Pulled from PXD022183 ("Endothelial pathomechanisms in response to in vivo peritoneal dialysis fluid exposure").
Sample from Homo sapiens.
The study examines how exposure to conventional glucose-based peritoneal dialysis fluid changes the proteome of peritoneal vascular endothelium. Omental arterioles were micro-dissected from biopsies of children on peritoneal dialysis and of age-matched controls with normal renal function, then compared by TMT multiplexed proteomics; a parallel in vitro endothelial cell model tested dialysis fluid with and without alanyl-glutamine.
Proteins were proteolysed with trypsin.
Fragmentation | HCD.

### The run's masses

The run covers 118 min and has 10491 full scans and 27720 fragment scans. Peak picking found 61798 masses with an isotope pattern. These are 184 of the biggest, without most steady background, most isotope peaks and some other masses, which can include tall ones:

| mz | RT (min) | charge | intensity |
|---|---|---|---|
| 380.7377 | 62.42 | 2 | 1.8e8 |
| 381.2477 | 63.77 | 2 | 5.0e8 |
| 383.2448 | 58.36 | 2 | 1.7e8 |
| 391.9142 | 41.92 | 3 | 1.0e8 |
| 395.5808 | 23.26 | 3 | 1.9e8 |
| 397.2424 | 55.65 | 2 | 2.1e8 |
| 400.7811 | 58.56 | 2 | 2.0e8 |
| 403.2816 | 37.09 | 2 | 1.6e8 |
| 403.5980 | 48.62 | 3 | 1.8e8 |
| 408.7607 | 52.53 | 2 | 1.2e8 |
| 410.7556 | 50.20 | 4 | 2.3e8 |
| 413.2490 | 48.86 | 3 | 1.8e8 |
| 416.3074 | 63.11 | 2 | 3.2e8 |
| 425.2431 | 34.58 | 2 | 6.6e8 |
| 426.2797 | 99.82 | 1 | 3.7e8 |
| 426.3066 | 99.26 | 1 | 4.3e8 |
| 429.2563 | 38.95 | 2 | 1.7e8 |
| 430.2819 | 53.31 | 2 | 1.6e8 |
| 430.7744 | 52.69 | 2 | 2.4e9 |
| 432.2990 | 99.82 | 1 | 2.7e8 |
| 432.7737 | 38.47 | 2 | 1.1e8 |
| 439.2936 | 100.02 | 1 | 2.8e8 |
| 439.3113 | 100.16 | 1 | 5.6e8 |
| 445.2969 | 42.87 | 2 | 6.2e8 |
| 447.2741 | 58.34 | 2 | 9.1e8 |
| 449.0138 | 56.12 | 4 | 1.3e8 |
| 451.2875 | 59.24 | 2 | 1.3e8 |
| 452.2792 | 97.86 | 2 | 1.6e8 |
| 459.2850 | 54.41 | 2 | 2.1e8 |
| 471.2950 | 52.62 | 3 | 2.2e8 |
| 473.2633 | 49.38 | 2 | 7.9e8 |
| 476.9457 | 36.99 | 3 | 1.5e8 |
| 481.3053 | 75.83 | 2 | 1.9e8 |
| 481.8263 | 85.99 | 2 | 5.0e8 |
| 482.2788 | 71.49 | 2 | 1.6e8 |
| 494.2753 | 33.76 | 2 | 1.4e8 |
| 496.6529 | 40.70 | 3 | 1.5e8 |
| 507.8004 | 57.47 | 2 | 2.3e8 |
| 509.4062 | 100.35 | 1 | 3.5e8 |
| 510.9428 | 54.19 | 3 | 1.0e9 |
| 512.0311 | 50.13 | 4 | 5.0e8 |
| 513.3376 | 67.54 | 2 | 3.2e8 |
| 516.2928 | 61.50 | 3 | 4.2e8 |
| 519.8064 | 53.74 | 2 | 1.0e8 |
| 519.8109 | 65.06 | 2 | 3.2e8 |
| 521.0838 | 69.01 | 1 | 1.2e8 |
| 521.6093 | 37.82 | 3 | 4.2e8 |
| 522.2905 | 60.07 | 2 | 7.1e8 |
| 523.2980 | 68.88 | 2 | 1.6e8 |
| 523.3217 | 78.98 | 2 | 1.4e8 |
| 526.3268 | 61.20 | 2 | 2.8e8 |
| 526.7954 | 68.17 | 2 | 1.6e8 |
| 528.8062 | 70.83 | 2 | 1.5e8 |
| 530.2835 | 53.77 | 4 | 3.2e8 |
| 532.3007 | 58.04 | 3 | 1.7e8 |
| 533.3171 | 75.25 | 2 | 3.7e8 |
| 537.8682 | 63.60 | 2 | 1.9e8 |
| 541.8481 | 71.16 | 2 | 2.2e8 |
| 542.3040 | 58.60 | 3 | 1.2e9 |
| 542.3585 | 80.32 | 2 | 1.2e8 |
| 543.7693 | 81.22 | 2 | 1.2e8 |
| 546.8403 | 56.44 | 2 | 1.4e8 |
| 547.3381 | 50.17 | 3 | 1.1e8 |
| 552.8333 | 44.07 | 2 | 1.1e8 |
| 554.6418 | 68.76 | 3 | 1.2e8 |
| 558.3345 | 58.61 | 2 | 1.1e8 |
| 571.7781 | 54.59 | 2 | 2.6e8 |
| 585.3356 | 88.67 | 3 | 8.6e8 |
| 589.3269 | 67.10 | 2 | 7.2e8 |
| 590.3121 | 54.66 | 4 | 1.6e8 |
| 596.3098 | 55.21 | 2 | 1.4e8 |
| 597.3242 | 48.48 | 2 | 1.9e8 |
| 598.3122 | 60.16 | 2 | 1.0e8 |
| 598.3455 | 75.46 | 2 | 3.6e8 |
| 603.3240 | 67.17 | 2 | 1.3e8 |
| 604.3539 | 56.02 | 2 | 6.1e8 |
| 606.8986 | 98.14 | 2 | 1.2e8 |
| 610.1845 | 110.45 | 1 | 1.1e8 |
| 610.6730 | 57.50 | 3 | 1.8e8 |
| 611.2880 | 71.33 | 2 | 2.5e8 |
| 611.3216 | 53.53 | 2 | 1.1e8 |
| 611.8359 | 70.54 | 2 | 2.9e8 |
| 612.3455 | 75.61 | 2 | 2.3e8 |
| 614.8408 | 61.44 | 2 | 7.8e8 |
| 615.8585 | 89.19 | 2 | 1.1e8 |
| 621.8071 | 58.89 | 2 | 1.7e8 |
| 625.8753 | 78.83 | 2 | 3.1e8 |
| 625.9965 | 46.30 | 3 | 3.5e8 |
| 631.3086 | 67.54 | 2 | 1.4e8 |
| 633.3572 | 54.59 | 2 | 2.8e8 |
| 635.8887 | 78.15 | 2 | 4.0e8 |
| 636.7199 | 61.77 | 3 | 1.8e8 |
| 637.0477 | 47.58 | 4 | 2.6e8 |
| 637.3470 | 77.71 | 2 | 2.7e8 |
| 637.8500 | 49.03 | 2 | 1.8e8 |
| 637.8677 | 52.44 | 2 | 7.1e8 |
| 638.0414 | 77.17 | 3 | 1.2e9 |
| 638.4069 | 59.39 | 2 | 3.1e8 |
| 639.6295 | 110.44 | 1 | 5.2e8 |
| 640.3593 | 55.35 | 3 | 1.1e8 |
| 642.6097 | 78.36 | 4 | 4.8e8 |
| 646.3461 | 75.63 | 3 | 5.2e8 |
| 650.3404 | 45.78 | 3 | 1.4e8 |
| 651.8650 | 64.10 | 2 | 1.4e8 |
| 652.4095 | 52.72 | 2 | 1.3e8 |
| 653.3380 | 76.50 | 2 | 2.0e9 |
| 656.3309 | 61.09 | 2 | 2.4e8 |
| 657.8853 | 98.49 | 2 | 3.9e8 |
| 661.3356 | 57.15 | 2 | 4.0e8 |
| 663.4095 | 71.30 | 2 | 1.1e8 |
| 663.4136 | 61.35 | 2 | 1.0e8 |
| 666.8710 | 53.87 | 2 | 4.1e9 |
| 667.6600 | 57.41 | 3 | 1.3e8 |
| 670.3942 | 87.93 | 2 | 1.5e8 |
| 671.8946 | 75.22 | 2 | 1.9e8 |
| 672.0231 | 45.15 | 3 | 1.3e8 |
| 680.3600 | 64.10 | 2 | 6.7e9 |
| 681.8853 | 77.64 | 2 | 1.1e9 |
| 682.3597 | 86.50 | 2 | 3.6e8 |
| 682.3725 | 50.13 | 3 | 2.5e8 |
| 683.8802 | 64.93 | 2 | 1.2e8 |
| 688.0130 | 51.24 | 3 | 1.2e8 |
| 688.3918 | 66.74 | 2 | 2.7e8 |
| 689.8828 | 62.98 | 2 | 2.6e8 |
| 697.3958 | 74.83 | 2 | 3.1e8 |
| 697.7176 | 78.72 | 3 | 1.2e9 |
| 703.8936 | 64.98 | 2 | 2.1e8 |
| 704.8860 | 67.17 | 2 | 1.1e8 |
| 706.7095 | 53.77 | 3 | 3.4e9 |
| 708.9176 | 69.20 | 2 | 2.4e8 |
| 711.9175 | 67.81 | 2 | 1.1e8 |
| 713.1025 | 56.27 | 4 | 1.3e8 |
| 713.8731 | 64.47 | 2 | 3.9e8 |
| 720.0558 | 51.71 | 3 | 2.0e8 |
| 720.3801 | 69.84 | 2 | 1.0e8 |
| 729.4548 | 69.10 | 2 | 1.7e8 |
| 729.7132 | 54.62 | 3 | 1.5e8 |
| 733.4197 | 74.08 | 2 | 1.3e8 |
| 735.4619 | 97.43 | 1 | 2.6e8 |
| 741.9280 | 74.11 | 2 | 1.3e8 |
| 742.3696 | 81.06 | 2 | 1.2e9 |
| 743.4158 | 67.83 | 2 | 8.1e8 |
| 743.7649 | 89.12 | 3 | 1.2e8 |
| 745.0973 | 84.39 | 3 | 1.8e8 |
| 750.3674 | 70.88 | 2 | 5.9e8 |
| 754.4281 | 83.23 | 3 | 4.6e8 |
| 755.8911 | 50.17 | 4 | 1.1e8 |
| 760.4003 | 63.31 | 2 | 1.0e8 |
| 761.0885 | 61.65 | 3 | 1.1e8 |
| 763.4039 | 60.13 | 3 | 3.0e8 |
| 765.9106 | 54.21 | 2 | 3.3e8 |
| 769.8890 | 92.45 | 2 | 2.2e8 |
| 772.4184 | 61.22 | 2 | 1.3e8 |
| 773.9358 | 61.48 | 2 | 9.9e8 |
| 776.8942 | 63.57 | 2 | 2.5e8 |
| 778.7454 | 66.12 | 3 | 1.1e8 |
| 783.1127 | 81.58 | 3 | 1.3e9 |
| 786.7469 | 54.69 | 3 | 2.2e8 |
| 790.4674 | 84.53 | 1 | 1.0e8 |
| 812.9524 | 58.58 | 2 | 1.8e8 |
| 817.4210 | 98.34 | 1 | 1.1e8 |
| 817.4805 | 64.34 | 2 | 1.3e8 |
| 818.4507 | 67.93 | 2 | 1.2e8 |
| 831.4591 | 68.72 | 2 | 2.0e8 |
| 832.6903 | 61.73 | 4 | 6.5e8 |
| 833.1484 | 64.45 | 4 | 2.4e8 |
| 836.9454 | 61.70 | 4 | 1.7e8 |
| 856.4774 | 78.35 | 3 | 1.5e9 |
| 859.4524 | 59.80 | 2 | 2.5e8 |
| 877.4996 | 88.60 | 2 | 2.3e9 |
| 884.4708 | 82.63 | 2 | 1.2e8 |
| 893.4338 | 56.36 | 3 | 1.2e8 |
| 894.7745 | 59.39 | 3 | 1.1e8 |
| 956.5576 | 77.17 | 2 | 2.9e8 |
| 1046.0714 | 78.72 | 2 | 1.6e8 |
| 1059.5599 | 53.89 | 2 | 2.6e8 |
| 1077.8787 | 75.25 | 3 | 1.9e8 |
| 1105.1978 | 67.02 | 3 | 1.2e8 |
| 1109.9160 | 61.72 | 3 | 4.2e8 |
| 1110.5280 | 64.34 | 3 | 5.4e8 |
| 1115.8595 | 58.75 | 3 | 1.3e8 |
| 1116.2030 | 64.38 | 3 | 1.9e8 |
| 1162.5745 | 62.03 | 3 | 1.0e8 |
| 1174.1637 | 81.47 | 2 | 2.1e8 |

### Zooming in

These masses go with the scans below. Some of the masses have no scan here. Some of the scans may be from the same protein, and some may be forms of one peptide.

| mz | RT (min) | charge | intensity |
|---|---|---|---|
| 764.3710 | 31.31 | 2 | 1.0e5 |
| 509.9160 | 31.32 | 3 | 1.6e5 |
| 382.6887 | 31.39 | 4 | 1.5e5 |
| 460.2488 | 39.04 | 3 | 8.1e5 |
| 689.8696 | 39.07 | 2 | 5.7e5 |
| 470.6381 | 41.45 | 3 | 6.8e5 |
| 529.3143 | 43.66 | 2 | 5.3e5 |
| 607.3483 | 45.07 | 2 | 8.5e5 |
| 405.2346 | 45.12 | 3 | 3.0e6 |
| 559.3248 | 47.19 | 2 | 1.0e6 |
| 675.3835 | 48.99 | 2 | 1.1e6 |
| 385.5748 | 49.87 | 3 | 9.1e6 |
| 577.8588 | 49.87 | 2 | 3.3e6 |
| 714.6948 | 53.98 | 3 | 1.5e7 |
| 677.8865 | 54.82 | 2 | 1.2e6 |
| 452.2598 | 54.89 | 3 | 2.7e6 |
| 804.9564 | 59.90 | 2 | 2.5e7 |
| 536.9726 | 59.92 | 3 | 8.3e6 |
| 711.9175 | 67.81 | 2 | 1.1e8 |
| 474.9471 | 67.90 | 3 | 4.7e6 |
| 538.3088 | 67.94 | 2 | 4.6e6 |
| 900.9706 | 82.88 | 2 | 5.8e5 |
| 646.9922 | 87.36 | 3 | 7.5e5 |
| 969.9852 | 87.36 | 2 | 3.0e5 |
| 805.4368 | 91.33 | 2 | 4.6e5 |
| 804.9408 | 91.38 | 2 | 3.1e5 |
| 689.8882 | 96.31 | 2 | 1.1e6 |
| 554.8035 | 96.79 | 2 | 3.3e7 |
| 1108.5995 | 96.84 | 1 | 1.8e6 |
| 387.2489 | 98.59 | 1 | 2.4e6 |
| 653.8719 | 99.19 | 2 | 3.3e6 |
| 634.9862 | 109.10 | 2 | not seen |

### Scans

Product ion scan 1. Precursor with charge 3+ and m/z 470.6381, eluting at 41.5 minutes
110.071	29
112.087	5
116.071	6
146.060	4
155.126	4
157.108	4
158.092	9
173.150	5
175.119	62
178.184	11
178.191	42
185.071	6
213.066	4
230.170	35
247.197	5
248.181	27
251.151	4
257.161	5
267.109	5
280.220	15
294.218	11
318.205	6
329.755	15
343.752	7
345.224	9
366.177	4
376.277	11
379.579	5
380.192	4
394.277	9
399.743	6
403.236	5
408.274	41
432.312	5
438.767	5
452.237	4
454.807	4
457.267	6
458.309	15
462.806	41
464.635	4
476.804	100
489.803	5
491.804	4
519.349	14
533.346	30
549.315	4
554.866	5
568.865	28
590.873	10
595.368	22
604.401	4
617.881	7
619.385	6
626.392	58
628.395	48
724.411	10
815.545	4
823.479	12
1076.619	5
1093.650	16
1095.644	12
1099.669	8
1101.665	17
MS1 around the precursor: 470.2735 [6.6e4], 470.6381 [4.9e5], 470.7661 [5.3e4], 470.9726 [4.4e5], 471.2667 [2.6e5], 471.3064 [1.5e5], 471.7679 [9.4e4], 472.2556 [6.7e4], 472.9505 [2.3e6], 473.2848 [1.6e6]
Ion assignments: b4^2 at 476.80 | y1 at 175.12 | b3^2 at 408.27 | tag ion at 230.17 | b5^2 at 533.35 | H immonium at 110.07 | b6^2 at 568.87 | y5 at 595.37 | y4 at 458.31 | y7 at 823.48 | b1^2 at 294.22 | y6 at 724.41 | y1-NH3 at 158.09 | y3 at 345.22 | b2^2 at 343.75 | y7-H2O^2 at 403.24 | int. EH at 267.11 | R-NH3 immonium at 112.09 | y2-NH3 at 257.16 | y1-H2O at 157.11 | int. EHL at 380.19 | b3 at 815.55 | int. HL at 251.15 | prec-H2O^3 at 464.64 | int. VEH at 366.18
Ranked matches:
1. [+229.1629]-K[+229.1629]VEHLAVR [99%]

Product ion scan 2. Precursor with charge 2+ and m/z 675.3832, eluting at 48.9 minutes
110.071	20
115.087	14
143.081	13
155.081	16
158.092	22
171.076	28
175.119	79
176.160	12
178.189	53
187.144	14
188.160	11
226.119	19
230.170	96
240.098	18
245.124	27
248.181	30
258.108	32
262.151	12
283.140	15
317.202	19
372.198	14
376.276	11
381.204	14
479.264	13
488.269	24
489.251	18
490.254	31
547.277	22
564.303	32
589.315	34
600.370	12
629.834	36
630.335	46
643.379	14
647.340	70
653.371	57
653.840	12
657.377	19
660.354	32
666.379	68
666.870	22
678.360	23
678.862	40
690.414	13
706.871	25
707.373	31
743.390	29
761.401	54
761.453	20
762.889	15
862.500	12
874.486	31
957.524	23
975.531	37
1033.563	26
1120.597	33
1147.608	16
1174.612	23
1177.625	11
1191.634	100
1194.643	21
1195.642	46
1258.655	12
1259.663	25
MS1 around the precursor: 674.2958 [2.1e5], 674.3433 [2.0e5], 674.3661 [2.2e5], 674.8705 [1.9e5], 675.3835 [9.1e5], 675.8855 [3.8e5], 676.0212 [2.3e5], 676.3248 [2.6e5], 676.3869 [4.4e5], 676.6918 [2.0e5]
Ion assignments: tag ion at 230.17 | y1 at 175.12 | prec-H2O^2 at 666.38 | b6 at 761.40 | b8 at 975.53 | b4 at 589.32 | b5 at 660.35 | b7 at 874.49 | b6-H2O at 743.39 | y2-NH3 at 245.12 | y10 at 1033.56 | b3 at 488.27 | b8-H2O at 957.52 | y1-NH3 at 158.09 | prec-NH3^2 at 666.87 | y7 at 761.45 | b1 at 317.20 | y6 at 690.41 | y2 at 262.15 | y8 at 862.50
Ranked matches:
1. [+229.1629]-SGNTATLTISR [99%]

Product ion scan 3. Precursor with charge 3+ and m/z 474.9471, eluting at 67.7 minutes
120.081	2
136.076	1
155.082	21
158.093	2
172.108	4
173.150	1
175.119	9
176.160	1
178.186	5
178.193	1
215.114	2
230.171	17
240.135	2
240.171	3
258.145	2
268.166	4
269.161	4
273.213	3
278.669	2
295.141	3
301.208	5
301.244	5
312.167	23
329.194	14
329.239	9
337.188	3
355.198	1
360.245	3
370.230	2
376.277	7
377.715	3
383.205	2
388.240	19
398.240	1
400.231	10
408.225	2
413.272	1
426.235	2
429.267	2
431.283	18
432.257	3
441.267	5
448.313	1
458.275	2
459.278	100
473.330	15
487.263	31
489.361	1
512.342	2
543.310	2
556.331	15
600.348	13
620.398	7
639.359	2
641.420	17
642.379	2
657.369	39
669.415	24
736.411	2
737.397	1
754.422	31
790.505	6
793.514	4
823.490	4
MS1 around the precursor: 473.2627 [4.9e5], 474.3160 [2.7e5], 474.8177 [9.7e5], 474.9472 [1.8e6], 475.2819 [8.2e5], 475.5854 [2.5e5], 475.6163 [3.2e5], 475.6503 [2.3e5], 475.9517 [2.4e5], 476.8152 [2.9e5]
Ion assignments: b3 at 459.28 | y7 at 657.37 | y8 at 754.42 | y5 at 487.26 | b5 at 669.42 | y3-NH3 at 312.17 | int. PG at 155.08 | b2 at 388.24 | a3 at 431.28 | a5 at 641.42 | tag ion at 230.17 | b4 at 556.33 | y3 at 329.19 | y6 at 600.35 | y4 at 400.23 | y1 at 175.12 | b1 at 301.21 | b3-H2O at 441.27 | b7 at 823.49 | int. LPG at 268.17 | y8^2 at 377.72 | a2 at 360.25 | a1 at 273.21 | y4-NH3 at 383.21 | y1-NH3 at 158.09 | y7-H2O at 639.36 | int. GLS-H2O at 240.14 | y2-NH3 at 215.11 | y8-H2O at 736.41 | b2-H2O at 370.23 | int. GLS at 258.15 | int. PGLSA at 426.24 | int. PGLS at 355.20 | y8-NH3 at 737.40
Ranked matches:
1. [+229.1629]-ASAPLPGLSAPGR [99%]

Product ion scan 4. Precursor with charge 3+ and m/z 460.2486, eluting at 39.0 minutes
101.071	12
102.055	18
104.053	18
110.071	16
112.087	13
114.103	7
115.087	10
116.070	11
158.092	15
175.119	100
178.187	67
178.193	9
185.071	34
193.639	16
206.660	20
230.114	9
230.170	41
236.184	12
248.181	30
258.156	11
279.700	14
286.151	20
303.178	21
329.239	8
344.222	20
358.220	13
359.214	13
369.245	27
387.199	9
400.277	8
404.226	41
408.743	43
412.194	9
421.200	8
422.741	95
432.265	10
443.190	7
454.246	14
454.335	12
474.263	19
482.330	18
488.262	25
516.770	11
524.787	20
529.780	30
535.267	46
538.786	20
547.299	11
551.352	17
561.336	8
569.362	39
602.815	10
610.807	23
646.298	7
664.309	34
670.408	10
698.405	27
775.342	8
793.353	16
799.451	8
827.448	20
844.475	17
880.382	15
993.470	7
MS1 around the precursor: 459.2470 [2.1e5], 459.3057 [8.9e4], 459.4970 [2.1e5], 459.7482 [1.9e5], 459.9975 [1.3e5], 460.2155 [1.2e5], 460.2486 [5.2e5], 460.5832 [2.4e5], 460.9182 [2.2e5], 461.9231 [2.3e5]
Ion assignments: y1 at 175.12 | b5^2 at 422.74 | y4 at 535.27 | y3 at 404.23 | tag ion at 230.17 | b3-NH3 at 569.36 | y5 at 664.31 | b7-H2O^2 at 529.78 | b4-NH3 at 698.41 | b6^2 at 488.26 | y2 at 303.18 | b5-NH3 at 827.45 | b7^2 at 538.79 | y2-NH3 at 286.15 | b2-NH3 at 482.33 | M immonium at 104.05 | E immonium at 102.06 | b5 at 844.48 | y6 at 793.35 | b1^2 at 193.64 | y1-NH3 at 158.09 | y7 at 880.38 | prec-H2O^3 at 454.25 | b4^2 at 358.22 | R-NH3 immonium at 112.09 | Q immonium at 101.07 | b8^2 at 602.82 | int. TQ at 230.11 | y3-NH3 at 387.20 | y6-H2O at 775.34 | y8 at 993.47 | y5-H2O at 646.30
Ranked matches:
1. [+229.1629]-RLSEEMTQR [99%]

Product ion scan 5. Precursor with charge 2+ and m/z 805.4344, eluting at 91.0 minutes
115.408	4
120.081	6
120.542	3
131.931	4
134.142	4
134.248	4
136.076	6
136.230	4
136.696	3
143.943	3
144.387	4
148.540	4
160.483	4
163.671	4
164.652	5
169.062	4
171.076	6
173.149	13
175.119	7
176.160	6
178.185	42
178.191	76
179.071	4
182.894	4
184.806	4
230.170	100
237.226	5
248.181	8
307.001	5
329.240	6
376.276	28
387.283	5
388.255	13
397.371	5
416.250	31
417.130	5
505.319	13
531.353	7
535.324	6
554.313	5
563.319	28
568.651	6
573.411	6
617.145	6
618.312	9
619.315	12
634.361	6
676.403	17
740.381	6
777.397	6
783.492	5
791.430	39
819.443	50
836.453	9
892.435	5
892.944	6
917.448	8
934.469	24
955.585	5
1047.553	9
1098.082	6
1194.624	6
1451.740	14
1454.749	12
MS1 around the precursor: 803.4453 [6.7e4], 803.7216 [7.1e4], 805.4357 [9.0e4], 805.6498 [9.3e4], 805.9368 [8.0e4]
Ion assignments: tag ion at 230.17 | y5 at 819.44 | b4 at 791.43 | b1 at 416.25 | b2 at 563.32 | y1 at 376.28 | y6 at 934.47 | b3 at 676.40 | y2 at 505.32 | a1 at 388.26 | y7 at 1047.55 | y6-NH3 at 917.45 | a2 at 535.32 | y8 at 1194.62 | F immonium at 120.08 | y3 at 634.36
Ranked matches:
1. [+229.1629]-WFLN[+0.9840]GQEEK[+229.1629] [99%]

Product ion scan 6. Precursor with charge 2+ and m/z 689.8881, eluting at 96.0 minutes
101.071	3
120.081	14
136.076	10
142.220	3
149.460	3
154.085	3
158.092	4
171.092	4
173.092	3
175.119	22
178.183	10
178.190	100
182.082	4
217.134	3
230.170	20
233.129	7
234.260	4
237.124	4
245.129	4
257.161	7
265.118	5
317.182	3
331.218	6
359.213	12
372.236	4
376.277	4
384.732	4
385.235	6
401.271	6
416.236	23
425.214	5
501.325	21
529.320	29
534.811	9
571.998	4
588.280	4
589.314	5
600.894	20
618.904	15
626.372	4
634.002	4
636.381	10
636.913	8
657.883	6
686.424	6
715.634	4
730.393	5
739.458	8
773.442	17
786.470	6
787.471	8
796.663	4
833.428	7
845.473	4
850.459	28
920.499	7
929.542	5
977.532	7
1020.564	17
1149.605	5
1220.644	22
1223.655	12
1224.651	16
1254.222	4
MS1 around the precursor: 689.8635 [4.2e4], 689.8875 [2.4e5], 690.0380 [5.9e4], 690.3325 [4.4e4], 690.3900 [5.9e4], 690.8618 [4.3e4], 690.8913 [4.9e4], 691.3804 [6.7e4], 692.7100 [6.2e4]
Ion assignments: b3 at 529.32 | y7 at 850.46 | b2 at 416.24 | y1 at 175.12 | a3 at 501.33 | tag ion at 230.17 | y9 at 1020.56 | b5 at 773.44 | F immonium at 120.08 | b1 at 359.21 | y7-NH3 at 833.43 | y2-NH3 at 257.16 | b7 at 977.53 | a1 at 331.22 | y5-NH3 at 589.31 | y1-NH3 at 158.09 | b4 at 626.37 | Q immonium at 101.07
Ranked matches:
1. [+229.1629]-Q[+0.9840]GIPFFGQVR [99%]

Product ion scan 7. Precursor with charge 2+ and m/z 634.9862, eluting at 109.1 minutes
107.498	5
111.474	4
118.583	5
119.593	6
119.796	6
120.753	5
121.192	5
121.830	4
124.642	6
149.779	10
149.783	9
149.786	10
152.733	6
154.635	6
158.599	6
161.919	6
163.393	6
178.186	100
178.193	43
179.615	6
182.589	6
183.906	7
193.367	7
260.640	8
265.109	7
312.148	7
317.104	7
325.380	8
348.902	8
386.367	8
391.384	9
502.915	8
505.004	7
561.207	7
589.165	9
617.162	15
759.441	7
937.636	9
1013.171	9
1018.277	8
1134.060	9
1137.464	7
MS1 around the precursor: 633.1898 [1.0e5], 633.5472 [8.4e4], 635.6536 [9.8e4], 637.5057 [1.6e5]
Ion assignments: -
Ranked matches: none found

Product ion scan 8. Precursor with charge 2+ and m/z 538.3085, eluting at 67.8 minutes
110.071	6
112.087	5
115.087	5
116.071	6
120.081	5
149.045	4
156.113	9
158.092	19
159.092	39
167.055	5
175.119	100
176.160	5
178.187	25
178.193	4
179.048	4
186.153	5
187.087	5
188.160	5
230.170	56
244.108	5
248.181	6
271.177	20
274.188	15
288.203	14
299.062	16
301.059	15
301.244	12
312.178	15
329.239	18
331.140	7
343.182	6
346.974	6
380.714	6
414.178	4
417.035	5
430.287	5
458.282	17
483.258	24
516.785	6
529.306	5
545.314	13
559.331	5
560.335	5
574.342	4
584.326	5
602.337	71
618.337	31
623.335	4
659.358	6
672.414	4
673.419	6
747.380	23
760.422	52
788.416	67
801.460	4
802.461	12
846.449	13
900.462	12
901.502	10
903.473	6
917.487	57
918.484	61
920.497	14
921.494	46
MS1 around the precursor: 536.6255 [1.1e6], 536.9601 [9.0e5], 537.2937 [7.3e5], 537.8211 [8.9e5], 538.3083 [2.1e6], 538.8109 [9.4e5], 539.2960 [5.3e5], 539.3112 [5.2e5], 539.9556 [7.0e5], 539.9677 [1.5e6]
Ion assignments: y1 at 175.12 | b4 at 602.34 | b5 at 788.42 | tag ion at 230.17 | a5 at 760.42 | W immonium at 159.09 | y5 at 618.34 | y6 at 747.38 | y2-NH3 at 271.18 | y1-NH3 at 158.09 | b1 at 329.24 | b2 at 458.28 | y2 at 288.20 | b3 at 545.31 | a1 at 301.24 | b6 at 901.50 | int. SGW at 331.14 | prec-H2O^2 at 529.31 | a2 at 430.29 | R-NH3 immonium at 112.09 | b4-H2O at 584.33 | int. GW at 244.11 | a4 at 574.34
Ranked matches:
1. [+229.1629]-VESGWIR [99%]

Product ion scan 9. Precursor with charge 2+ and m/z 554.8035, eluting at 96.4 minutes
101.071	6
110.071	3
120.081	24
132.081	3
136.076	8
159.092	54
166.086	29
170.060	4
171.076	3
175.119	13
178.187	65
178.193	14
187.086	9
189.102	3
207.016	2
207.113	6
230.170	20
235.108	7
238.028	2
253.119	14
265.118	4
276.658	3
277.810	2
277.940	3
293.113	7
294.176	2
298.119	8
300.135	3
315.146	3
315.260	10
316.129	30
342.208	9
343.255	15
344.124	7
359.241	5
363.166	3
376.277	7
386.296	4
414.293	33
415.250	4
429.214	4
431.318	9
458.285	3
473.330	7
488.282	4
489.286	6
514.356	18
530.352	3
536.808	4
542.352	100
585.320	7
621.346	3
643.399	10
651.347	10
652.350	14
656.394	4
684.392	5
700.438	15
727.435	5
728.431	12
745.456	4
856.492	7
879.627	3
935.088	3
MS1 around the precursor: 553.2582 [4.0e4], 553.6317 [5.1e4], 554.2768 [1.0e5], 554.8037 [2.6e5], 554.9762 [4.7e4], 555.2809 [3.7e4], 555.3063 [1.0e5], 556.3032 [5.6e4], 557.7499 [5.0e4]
Ion assignments: b3 at 542.35 | W immonium at 159.09 | b2 at 414.29 | y1 at 166.09 | F immonium at 120.08 | tag ion at 230.17 | a3 at 514.36 | b1 at 343.26 | a4 at 700.44 | y2 at 253.12 | b4 at 728.43 | a1 at 315.26 | b5 at 856.49 | y2-H2O at 235.11 | Q immonium at 101.07 | a2 at 386.30 | y3-H2O at 363.17 | int. QW at 315.15
Ranked matches:
1. [+229.1629]-IAQWQSF [98%]

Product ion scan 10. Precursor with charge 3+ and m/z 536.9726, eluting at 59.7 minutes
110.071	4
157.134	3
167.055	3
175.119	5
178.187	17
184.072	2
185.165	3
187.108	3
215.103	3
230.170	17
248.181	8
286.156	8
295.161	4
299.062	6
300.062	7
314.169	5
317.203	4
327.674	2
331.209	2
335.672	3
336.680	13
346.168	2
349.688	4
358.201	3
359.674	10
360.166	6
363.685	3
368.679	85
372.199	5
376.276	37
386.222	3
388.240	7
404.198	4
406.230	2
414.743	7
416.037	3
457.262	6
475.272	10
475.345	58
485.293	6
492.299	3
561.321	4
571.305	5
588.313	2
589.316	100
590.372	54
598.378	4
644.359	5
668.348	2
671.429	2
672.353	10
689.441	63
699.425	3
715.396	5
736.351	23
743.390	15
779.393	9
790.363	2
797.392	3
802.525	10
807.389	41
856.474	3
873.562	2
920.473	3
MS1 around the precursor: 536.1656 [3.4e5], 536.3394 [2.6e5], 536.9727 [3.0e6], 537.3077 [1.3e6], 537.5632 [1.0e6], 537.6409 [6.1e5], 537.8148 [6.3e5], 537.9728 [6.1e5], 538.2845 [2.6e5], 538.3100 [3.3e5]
Ion assignments: b4 at 589.32 | y4 at 689.44 | y2 at 475.35 | y3 at 590.37 | b6 at 807.39 | y1 at 376.28 | b5 at 736.35 | tag ion at 230.17 | b6-CH4SO at 743.39 | b5-CH4SO at 672.35 | b3 at 475.27 | y5 at 802.53 | a6 at 779.39 | b2 at 388.24 | b3-H2O at 457.26 | int. VDV at 314.17 | b4-H2O at 571.31 | b1 at 317.20 | a4 at 561.32 | int. VD at 215.10 | int. VD-CO at 187.11 | b7 at 920.47 | b7-CH4SO at 856.47 | y6 at 873.56 | y4-H2O at 671.43 | b6-NH3 at 790.36
Ranked matches:
1. [+229.1629]-SASNM[+15.9949]AIVDVK[+229.1629] [99%]

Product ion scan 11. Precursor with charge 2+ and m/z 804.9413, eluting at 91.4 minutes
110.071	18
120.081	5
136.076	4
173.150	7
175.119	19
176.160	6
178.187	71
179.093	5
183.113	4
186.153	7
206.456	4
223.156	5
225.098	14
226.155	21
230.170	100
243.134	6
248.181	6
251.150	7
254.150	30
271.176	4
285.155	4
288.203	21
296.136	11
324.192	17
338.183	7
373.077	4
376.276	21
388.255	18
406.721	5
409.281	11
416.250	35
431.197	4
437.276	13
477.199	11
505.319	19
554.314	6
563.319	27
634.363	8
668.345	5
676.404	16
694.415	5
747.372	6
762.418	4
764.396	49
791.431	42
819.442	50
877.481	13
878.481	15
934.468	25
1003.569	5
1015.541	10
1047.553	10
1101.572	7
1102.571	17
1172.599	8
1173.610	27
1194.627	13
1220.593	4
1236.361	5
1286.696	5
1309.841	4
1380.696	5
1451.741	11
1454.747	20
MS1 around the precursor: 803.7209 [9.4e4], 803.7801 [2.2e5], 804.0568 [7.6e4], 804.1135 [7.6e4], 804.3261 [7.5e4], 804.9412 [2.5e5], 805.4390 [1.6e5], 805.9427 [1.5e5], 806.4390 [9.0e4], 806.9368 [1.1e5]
Relative to scan 5, the neutral mass is about 0.99 Da lighter. Recurring here: scan 5's b1, b2, b3, y1, y2, y3 and y5.
Ion assignments: tag ion at 230.17 | y5 at 819.44 | b1 at 416.25 | b2 at 563.32 | y1 at 376.28 | y2 at 505.32 | a1 at 388.26 | b3 at 676.40 | y3 at 634.36 | F immonium at 120.08 | y4 at 762.42 | int. LNG at 285.16
Ranked matches:
1. [+229.1629]-WFLNGQEEK[+229.1629] [99%]

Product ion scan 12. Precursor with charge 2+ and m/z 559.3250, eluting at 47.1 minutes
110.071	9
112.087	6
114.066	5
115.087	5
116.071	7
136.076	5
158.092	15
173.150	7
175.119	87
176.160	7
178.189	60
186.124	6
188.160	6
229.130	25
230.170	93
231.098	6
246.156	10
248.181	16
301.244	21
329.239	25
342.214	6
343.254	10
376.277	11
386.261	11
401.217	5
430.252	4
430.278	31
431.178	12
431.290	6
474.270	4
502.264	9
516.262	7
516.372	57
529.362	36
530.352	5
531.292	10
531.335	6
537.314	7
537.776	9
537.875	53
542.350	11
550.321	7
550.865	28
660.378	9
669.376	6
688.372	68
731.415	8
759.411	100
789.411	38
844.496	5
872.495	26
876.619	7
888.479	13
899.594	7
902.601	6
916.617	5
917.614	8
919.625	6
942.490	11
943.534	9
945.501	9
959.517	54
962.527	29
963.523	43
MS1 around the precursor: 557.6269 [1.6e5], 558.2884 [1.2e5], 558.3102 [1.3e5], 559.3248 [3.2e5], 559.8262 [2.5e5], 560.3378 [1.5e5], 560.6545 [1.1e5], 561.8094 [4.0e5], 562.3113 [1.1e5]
Ion assignments: b5 at 759.41 | tag ion at 230.17 | y1 at 175.12 | b4 at 688.37 | y7 at 789.41 | b6 at 872.50 | b1 at 329.24 | y2-NH3 at 229.13 | a1 at 301.24 | y1-NH3 at 158.09 | int. TEEA at 431.18 | y2 at 246.16 | b7 at 943.53 | a4 at 660.38 | a5 at 731.42 | prec-H2O^2 at 550.32 | y3-NH3 at 342.21 | a3 at 531.34 | R-NH3 immonium at 112.09 | a6 at 844.50
Ranked matches:
1. [+229.1629]-VTEEAIAR [98%]

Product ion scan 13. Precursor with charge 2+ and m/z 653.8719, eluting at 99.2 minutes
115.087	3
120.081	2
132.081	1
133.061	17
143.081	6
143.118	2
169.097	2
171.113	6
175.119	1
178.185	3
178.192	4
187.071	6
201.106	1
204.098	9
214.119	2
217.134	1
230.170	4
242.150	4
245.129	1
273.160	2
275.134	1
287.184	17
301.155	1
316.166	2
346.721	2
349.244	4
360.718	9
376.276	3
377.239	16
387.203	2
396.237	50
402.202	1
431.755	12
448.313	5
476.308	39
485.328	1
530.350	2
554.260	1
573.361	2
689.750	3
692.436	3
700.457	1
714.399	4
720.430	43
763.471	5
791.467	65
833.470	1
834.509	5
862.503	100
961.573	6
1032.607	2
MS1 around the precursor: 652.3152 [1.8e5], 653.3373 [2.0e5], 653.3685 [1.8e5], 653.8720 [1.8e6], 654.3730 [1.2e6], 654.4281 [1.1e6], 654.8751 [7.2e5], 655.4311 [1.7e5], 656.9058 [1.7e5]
Ion assignments: b6 at 862.50 | b5 at 791.47 | b4 at 720.43 | b2 at 476.31 | y1 at 133.06 | b1 at 377.24 | y2 at 204.10 | y2-NH3 at 187.07 | b7 at 961.57 | int. AA at 143.08 | int. AV at 171.11 | a6 at 834.51 | a2 at 448.31 | a5 at 763.47 | tag ion at 230.17 | a1 at 349.24 | int. AAV at 242.15 | a4 at 692.44 | int. AA-CO at 115.09 | int. AV-CO at 143.12 | b3 at 573.36 | b8 at 1032.61 | int. PFAA at 387.20 | F immonium at 120.08 | int. PFA at 316.17 | int. AAA at 214.12 | y3 at 275.13 | int. PF-CO at 217.13 | int. PF at 245.13
Ranked matches:
1. [+229.1629]-FVPFAAVAAAN [99%]

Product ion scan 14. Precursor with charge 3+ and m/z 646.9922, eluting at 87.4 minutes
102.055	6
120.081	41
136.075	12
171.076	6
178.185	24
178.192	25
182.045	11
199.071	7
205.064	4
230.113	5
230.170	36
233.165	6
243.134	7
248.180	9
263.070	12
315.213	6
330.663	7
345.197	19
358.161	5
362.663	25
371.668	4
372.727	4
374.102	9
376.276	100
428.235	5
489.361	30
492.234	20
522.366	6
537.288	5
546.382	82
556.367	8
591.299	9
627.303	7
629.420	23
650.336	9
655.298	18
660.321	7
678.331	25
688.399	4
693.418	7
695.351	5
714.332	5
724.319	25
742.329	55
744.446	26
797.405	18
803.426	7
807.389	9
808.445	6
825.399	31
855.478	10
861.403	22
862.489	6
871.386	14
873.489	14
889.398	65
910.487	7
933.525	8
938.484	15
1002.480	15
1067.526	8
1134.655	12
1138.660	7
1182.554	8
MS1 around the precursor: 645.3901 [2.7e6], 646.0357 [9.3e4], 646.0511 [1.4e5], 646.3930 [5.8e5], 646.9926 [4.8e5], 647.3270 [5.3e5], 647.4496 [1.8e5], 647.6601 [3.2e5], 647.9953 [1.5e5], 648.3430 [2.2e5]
Ion assignments: y1 at 376.28 | y3 at 546.38 | b5 at 889.40 | b4 at 742.33 | F immonium at 120.08 | tag ion at 230.17 | b5-CH4SO at 825.40 | y2 at 489.36 | y5-CH4SO at 744.45 | b4-CH4SO at 678.33 | b4-H2O at 724.32 | y4-CH4SO at 629.42 | a5 at 861.40 | b2 at 492.23 | b1 at 345.20 | b3 at 655.30 | b6-CH4SO at 938.48 | b6 at 1002.48 | y6-CH4SO at 873.49 | b5-H2O at 871.39 | Y immonium at 136.08 | int. DM[+15.9949] at 263.07 | b3-CH4SO at 591.30 | b7-CH4SO at 1067.53 | b8-CH4SO at 1182.55 | y4 at 693.42 | int. LE at 243.13 | a3 at 627.30 | y5 at 808.45 | E immonium at 102.06 | int. LED at 358.16 | a4 at 714.33 | b2-CH4SO at 428.24 | int. M[+15.9949]G at 205.06
Ranked matches:
1. [+229.1629]-DM[+15.9949]YSFLEDM[+15.9949]GLK[+229.1629] [99%]

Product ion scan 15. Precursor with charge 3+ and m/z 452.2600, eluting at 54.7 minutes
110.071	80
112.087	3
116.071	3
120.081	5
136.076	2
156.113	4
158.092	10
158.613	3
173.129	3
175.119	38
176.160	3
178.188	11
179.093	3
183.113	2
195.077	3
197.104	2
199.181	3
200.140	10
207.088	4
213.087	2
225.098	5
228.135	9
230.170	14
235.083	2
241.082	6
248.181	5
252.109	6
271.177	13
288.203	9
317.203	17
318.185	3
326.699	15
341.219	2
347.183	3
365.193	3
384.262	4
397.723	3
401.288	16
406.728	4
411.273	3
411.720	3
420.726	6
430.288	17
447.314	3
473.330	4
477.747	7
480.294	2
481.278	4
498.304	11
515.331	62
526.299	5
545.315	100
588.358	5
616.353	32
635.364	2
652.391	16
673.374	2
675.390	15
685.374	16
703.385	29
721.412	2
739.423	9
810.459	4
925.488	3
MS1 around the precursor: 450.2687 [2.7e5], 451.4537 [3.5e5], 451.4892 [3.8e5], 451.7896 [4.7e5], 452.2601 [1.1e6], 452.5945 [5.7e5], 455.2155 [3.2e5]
Ion assignments: b3 at 545.32 | H immonium at 110.07 | y4 at 515.33 | y1 at 175.12 | b4 at 616.35 | b5 at 703.39 | b2 at 430.29 | b1 at 317.20 | y3 at 401.29 | y5 at 652.39 | b5-H2O at 685.37 | a5 at 675.39 | y5^2 at 326.70 | tag ion at 230.17 | y2-NH3 at 271.18 | y4-NH3 at 498.30 | y1-NH3 at 158.09 | int. NL-CO at 200.14 | int. NL at 228.14 | y2 at 288.20 | y6 at 739.42 | b7^2 at 477.75 | b6^2 at 420.73 | int. HN at 252.11 | int. SH at 225.10 | a4 at 588.36 | int. SH-H2O at 207.09 | y7 at 810.46 | y3-NH3 at 384.26 | y8 at 925.49 | y5-NH3^2 at 318.19 | R-NH3 immonium at 112.09 | int. HNL at 365.19 | b6-H2O^2 at 411.72 | int. NLL at 341.22 | int. SH-CO at 197.10 | y6-H2O at 721.41 | y5-NH3 at 635.36
Ranked matches:
1. [+229.1629]-SLDASHNLLR [99%]

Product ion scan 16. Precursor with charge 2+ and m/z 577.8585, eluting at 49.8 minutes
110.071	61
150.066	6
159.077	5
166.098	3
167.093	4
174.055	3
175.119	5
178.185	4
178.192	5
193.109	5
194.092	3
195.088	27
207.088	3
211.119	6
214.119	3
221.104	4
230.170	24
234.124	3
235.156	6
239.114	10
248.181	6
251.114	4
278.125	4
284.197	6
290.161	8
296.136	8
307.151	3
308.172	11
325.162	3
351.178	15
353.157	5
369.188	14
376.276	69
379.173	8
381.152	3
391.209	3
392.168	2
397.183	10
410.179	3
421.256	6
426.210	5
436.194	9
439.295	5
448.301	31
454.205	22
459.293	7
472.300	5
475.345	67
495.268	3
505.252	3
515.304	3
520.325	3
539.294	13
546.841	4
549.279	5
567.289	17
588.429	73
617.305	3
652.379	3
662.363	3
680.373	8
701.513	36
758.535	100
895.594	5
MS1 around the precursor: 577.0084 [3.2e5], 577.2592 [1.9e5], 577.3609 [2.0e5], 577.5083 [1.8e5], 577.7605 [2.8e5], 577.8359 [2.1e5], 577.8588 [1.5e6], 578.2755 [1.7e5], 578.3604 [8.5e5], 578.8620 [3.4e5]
Ion assignments: y5 at 758.54 | y3 at 588.43 | y1 at 376.28 | y2 at 475.35 | H immonium at 110.07 | y4 at 701.51 | y6^2 at 448.30 | int. HG at 195.09 | tag ion at 230.17 | b5 at 454.21 | b6 at 567.29 | a4 at 369.19 | a6 at 539.29 | int. HGL at 308.17 | int. TH at 239.11 | b4 at 397.18 | b5-H2O at 436.19 | b4-H2O at 379.17 | b7 at 680.37 | int. GTH at 296.14 | int. GLL at 284.20 | int. TH-CO at 211.12 | int. HGLL at 421.26 | b2 at 159.08 | y6 at 895.59 | b6-H2O at 549.28 | a5 at 426.21 | int. GTHG at 353.16 | int. HG-CO at 167.09 | int. GTH-H2O at 278.13 | int. TH-H2O at 221.10 | a7 at 652.38 | b7-H2O at 662.36
Ranked matches:
1. TGTHGLLVK[+229.1629] [99%]

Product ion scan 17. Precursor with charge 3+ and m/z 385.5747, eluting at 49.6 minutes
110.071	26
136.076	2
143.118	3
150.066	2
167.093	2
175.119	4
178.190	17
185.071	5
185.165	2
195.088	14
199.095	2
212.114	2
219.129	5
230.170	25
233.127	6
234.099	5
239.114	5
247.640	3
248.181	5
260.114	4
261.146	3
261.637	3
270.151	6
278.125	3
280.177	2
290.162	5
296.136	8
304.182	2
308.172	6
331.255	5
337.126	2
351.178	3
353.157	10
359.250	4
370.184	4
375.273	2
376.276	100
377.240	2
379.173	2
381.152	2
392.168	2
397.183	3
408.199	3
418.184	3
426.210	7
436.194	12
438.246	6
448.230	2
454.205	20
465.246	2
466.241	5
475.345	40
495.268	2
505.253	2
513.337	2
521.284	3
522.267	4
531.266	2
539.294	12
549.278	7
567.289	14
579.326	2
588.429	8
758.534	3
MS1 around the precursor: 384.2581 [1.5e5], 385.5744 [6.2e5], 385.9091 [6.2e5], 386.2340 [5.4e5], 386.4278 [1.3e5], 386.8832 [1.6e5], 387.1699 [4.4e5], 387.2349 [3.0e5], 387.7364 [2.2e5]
The same neutral mass as scan 16, at another charge and at about the same time. The peaks in common include scan 16's b4, b5, b6, y1, y2, y3 and y5.
Ion assignments: y1 at 376.28 | y2 at 475.35 | H immonium at 110.07 | tag ion at 230.17 | b5 at 454.21 | b6 at 567.29 | int. HG at 195.09 | a6 at 539.29 | b5-H2O at 436.19 | int. GTHG at 353.16 | int. GTH at 296.14 | y3 at 588.43 | a5 at 426.21 | b6-H2O at 549.28 | int. HGL at 308.17 | int. TH at 239.11 | y1-NH3 at 359.25 | y5 at 758.53 | int. GTH-H2O at 278.13 | b4 at 397.18 | int. HG-CO at 167.09 | b4-H2O at 379.17 | b4^2 at 199.10
Ranked matches:
1. TGTHGLLVK[+229.1629] [85%]
2. TGHTGLLVK[+229.1629] [15%]

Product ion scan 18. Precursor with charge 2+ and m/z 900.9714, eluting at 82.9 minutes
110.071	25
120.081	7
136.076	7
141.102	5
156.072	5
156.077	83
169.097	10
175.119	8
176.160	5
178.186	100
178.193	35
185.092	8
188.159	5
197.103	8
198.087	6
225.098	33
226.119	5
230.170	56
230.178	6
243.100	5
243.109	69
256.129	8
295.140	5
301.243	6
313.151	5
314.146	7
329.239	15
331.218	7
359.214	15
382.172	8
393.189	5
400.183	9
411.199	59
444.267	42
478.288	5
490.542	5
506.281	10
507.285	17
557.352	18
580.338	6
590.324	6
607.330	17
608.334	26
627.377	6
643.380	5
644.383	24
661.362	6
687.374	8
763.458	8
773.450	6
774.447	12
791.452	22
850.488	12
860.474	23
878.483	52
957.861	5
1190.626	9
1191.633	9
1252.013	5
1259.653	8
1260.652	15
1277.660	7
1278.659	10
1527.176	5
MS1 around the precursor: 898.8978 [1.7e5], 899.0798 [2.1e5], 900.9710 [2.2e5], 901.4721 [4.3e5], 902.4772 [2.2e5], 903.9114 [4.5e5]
Ion assignments: y1 at 156.08 | y2 at 243.11 | y4 at 411.20 | tag ion at 230.17 | b6 at 878.48 | b2 at 444.27 | y2-H2O at 225.10 | H immonium at 110.07 | b4 at 644.38 | b6-H2O at 860.47 | b5 at 791.45 | b3 at 557.35 | b1 at 329.24 | a6 at 850.49 | int. PA at 169.10 | b10 iso1 at 1278.66 | int. SPSQ at 400.18 | b9 iso1 at 1191.63 | b9 at 1190.63 | a5 at 763.46 | int. PAS at 256.13 | int. SP at 185.09 | b10-H2O at 1259.65 | y3 at 314.15 | F immonium at 120.08 | b10 at 1277.66 | a1 at 301.24 | int. PA-CO at 141.10 | int. PSQ at 313.15 | y4-H2O at 393.19 | int. PSQ-H2O at 295.14
Ranked matches:
1. [+229.1629]-VDLSFSPSQSLPASH [99%]

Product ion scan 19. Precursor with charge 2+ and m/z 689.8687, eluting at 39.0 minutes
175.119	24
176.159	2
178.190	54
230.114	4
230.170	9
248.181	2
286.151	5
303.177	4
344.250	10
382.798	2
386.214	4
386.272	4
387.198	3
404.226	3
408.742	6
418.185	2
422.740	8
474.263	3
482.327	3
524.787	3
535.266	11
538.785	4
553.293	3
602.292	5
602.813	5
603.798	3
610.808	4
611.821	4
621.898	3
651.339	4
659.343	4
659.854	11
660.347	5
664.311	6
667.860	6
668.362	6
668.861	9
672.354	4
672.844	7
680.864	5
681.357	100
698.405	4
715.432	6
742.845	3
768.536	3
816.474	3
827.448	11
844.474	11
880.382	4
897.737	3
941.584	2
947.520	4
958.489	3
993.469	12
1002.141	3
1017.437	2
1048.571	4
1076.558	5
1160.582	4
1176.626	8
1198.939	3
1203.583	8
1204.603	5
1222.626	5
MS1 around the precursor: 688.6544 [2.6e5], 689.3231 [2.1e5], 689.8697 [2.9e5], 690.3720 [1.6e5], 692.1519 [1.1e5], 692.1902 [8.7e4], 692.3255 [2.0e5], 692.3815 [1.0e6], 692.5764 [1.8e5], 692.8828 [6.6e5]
Same neutral mass as scan 4, at another charge and at about the same time. Recurring here: that scan's b8^2, y1, y2, y3, y4, y5, y7 and y8.
Ion assignments: prec-NH3^2 at 681.36 | y1 at 175.12 | y8 at 993.47 | y4 at 535.27 | b5-NH3 at 827.45 | b5 at 844.47 | tag ion at 230.17 | b5^2 at 422.74 | b4 at 715.43 | y5 at 664.31 | b7 at 1076.56 | prec-H2O^2 at 680.86 | y2-NH3 at 286.15 | b8^2 at 602.81 | b1 at 386.27 | b4-NH3 at 698.41 | y7 at 880.38 | a7 at 1048.57 | y3-H2O at 386.21 | y2 at 303.18 | b7^2 at 538.79 | int. TQ at 230.11 | b2-NH3 at 482.33 | a5 at 816.47 | b6-NH3 at 958.49 | y3 at 404.23 | y3-NH3 at 387.20
Ranked matches:
1. [+229.1629]-RLSEEMTQR [99%]

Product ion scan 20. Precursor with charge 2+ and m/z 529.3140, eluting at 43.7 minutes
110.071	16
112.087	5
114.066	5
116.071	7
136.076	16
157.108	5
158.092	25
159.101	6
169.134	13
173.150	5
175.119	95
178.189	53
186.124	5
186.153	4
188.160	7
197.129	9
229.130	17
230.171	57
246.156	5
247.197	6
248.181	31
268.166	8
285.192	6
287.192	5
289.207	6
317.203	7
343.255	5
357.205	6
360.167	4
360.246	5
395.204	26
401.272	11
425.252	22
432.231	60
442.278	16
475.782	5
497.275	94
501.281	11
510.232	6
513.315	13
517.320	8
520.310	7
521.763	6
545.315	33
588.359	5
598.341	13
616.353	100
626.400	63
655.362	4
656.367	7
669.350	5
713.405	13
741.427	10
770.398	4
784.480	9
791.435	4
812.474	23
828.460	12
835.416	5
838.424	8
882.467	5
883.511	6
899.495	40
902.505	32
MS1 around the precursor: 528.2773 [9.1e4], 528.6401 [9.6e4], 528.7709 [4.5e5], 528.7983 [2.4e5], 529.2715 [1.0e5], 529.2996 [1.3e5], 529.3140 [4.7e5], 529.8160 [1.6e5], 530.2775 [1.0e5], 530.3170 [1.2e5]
Ion assignments: b4 at 616.35 | y1 at 175.12 | y6 at 626.40 | b2 at 432.23 | tag ion at 230.17 | b3 at 545.32 | y1-NH3 at 158.09 | b6 at 812.47 | y4-NH3 at 425.25 | y2-NH3 at 229.13 | y4 at 442.28 | y5 at 513.32 | b4-H2O at 598.34 | int. PV-CO at 169.13 | b5 at 713.41 | y7 at 741.43 | a6 at 784.48 | int. PV at 197.13 | int. APV at 268.17 | a3 at 517.32 | prec-H2O^2 at 520.31 | b1 at 317.20 | a1 at 289.21 | b7 at 883.51 | R-NH3 immonium at 112.09 | y2 at 246.16 | y1-H2O at 157.11 | a4 at 588.36
Ranked matches:
1. [+229.1629]-SDIAPVAR [99%]

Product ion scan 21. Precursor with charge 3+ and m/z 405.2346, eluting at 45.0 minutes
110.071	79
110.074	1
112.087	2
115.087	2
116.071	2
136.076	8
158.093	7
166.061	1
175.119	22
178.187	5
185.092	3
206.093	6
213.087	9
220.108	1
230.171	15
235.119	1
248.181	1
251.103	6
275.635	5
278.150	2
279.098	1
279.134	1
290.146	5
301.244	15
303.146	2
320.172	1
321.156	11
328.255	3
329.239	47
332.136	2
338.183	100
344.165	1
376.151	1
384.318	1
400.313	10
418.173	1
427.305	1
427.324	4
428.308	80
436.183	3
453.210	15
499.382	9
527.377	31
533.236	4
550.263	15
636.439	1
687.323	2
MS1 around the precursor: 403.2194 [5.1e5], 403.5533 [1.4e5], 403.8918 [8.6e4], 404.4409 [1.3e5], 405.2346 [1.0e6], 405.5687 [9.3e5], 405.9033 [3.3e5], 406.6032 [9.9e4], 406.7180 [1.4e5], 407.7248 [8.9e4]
Ion assignments: y2 at 338.18 | b2 at 428.31 | H immonium at 110.07 | b1 at 329.24 | b3 at 527.38 | y1 at 175.12 | tag ion at 230.17 | y4 at 550.26 | a1 at 301.24 | y3 at 453.21 | y2-NH3 at 321.16 | a2 at 400.31 | a3 at 499.38 | int. PD at 213.09 | Y immonium at 136.08 | y1-NH3 at 158.09 | int. DY-CO at 251.10 | y4^2 at 275.64 | y4-NH3 at 533.24 | int. PD-CO at 185.09 | y3-NH3 at 436.18 | R-NH3 immonium at 112.09 | y5 at 687.32 | int. PDY at 376.15 | int. DY at 279.10 | int. HP at 235.12 | y2-H2O at 320.17 | y5^2 at 344.17
Ranked matches:
1. [+229.1629]-VVVHPDYR [99%]

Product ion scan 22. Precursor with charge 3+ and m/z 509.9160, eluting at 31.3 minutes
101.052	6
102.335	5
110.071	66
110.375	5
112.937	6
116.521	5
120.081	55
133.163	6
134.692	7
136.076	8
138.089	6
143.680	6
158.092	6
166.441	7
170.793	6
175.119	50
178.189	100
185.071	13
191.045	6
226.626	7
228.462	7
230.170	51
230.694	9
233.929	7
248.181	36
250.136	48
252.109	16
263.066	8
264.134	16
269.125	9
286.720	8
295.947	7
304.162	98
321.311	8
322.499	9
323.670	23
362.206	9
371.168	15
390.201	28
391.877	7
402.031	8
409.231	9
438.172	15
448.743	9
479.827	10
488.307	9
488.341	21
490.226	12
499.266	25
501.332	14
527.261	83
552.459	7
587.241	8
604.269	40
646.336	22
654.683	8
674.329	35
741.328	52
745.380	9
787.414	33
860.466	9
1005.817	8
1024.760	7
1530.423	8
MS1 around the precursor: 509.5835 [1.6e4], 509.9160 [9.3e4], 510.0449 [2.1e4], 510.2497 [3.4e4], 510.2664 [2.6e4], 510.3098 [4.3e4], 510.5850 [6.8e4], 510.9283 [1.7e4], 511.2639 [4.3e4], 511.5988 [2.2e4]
Ion assignments: y2 at 304.16 | b2 at 527.26 | H immonium at 110.07 | F immonium at 120.08 | y6 at 741.33 | tag ion at 230.17 | y1 at 175.12 | y5 at 604.27 | b3 at 674.33 | b4 at 787.41 | b1 at 390.20 | a2 at 499.27 | a3 at 646.34 | int. HN at 252.11 | b2^2 at 264.13 | y6^2 at 371.17 | int. HNAD at 438.17 | y4 at 490.23 | a1 at 362.21 | y5-NH3 at 587.24 | y1-NH3 at 158.09
Ranked matches:
1. [+229.1629]-C[+57.0215]HFIHNADER [99%]

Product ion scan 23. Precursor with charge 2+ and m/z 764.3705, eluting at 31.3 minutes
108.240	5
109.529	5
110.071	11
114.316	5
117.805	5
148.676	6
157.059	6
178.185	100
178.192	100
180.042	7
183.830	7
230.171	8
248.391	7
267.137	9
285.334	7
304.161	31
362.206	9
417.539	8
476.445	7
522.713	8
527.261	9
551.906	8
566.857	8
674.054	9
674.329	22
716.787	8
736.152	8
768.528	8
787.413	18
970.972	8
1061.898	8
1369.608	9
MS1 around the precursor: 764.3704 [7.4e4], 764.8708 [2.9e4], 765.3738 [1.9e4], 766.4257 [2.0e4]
The same neutral mass as scan 22, in a different charge state and at about the same time. The peaks in common include scan 22's b2, b3, b4 and y2.
Ion assignments: y2 at 304.16 | b3 at 674.33 | b4 at 787.41 | H immonium at 110.07 | a1 at 362.21 | b2 at 527.26 | tag ion at 230.17
Ranked matches:
1. [+229.1629]-C[+57.0215]HFIHNADER [90%]

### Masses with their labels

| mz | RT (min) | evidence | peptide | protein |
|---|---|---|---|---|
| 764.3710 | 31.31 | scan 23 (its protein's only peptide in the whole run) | [+229.1629]-C[+57.0215]HFIHNADER | ZFP36L2 (rests on one peptide) |
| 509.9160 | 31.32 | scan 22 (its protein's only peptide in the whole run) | [+229.1629]-C[+57.0215]HFIHNADER | ZFP36L2 (rests on one peptide) |
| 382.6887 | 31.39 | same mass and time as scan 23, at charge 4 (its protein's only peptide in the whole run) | [+229.1629]-C[+57.0215]HFIHNADER | ZFP36L2 (rests on one peptide) |
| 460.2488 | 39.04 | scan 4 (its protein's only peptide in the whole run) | [+229.1629]-RLSEEMTQR | VPS36 (rests on one peptide) |
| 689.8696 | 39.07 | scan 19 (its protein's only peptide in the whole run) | [+229.1629]-RLSEEMTQR | VPS36 (rests on one peptide) |
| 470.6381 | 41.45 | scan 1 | [+229.1629]-K[+229.1629]VEHLAVR | RANBP2 (or a close relative) |
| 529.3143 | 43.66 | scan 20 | [+229.1629]-SDIAPVAR | A2M |
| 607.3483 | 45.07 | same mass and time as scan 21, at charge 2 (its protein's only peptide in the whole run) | [+229.1629]-VVVHPDYR | C1RL (rests on one peptide) |
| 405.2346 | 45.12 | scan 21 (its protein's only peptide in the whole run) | [+229.1629]-VVVHPDYR | C1RL (rests on one peptide) |
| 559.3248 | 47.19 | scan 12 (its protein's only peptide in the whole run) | [+229.1629]-VTEEAIAR | NRBP2 (rests on one peptide) |
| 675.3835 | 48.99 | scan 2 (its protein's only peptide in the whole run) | [+229.1629]-SGNTATLTISR | IGLV3-9 (or a close relative) (rests on one peptide) |
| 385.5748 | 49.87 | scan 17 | TGTHGLLVK[+229.1629] | A2M |
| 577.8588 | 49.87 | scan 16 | TGTHGLLVK[+229.1629] | A2M |
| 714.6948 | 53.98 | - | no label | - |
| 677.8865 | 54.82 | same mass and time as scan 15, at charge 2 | [+229.1629]-SLDASHNLLR | LRRN4 |
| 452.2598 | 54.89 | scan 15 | [+229.1629]-SLDASHNLLR | LRRN4 |
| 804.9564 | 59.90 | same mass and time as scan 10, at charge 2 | [+229.1629]-SASNM[+15.9949]AIVDVK[+229.1629] | A2M |
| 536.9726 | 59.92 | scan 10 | [+229.1629]-SASNM[+15.9949]AIVDVK[+229.1629] | A2M |
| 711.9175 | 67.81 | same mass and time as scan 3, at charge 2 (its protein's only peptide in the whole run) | [+229.1629]-ASAPLPGLSAPGR | HSPB6 (rests on one peptide) |
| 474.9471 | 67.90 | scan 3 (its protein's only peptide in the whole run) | [+229.1629]-ASAPLPGLSAPGR | HSPB6 (rests on one peptide) |
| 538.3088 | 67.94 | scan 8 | [+229.1629]-VESGWIR | LRRN4 |
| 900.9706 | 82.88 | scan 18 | [+229.1629]-VDLSFSPSQSLPASH | A2M |
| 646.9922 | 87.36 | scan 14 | [+229.1629]-DM[+15.9949]YSFLEDM[+15.9949]GLK[+229.1629] | A2M |
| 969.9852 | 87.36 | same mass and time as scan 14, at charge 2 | [+229.1629]-DM[+15.9949]YSFLEDM[+15.9949]GLK[+229.1629] | A2M |
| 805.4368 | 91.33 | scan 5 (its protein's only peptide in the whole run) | [+229.1629]-WFLN[+0.9840]GQEEK[+229.1629] | HLA-DRB1 (rests on one peptide) |
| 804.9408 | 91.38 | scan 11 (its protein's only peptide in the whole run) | [+229.1629]-WFLNGQEEK[+229.1629] | HLA-DRB1 (rests on one peptide) |
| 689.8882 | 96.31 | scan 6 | [+229.1629]-Q[+0.9840]GIPFFGQVR | A2M |
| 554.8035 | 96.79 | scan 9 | [+229.1629]-IAQWQSF | A2M |
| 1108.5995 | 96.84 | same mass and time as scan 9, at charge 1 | [+229.1629]-IAQWQSF | A2M |
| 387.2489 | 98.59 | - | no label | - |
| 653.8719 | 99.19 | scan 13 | [+229.1629]-FVPFAAVAAAN | SFXN1 (or a close relative) |
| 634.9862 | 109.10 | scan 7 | no label | - |

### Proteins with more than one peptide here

- Scans 6, 9, 10, 14, 16, 17, 18 and 20: 7 peptides of Alpha-2-macroglobulin (A2M, P01023). These scans cover residues 175-181, 361-370, 508-516, 532-539, 568-582, 665-676 and 1374-1384 of its 1474 residues.
- Scans 8 and 15: 2 peptides of Leucine-rich repeat neuronal protein 4 (LRRN4, Q8WUT4). These scans cover residues 79-88 and 219-225 of its 740 residues.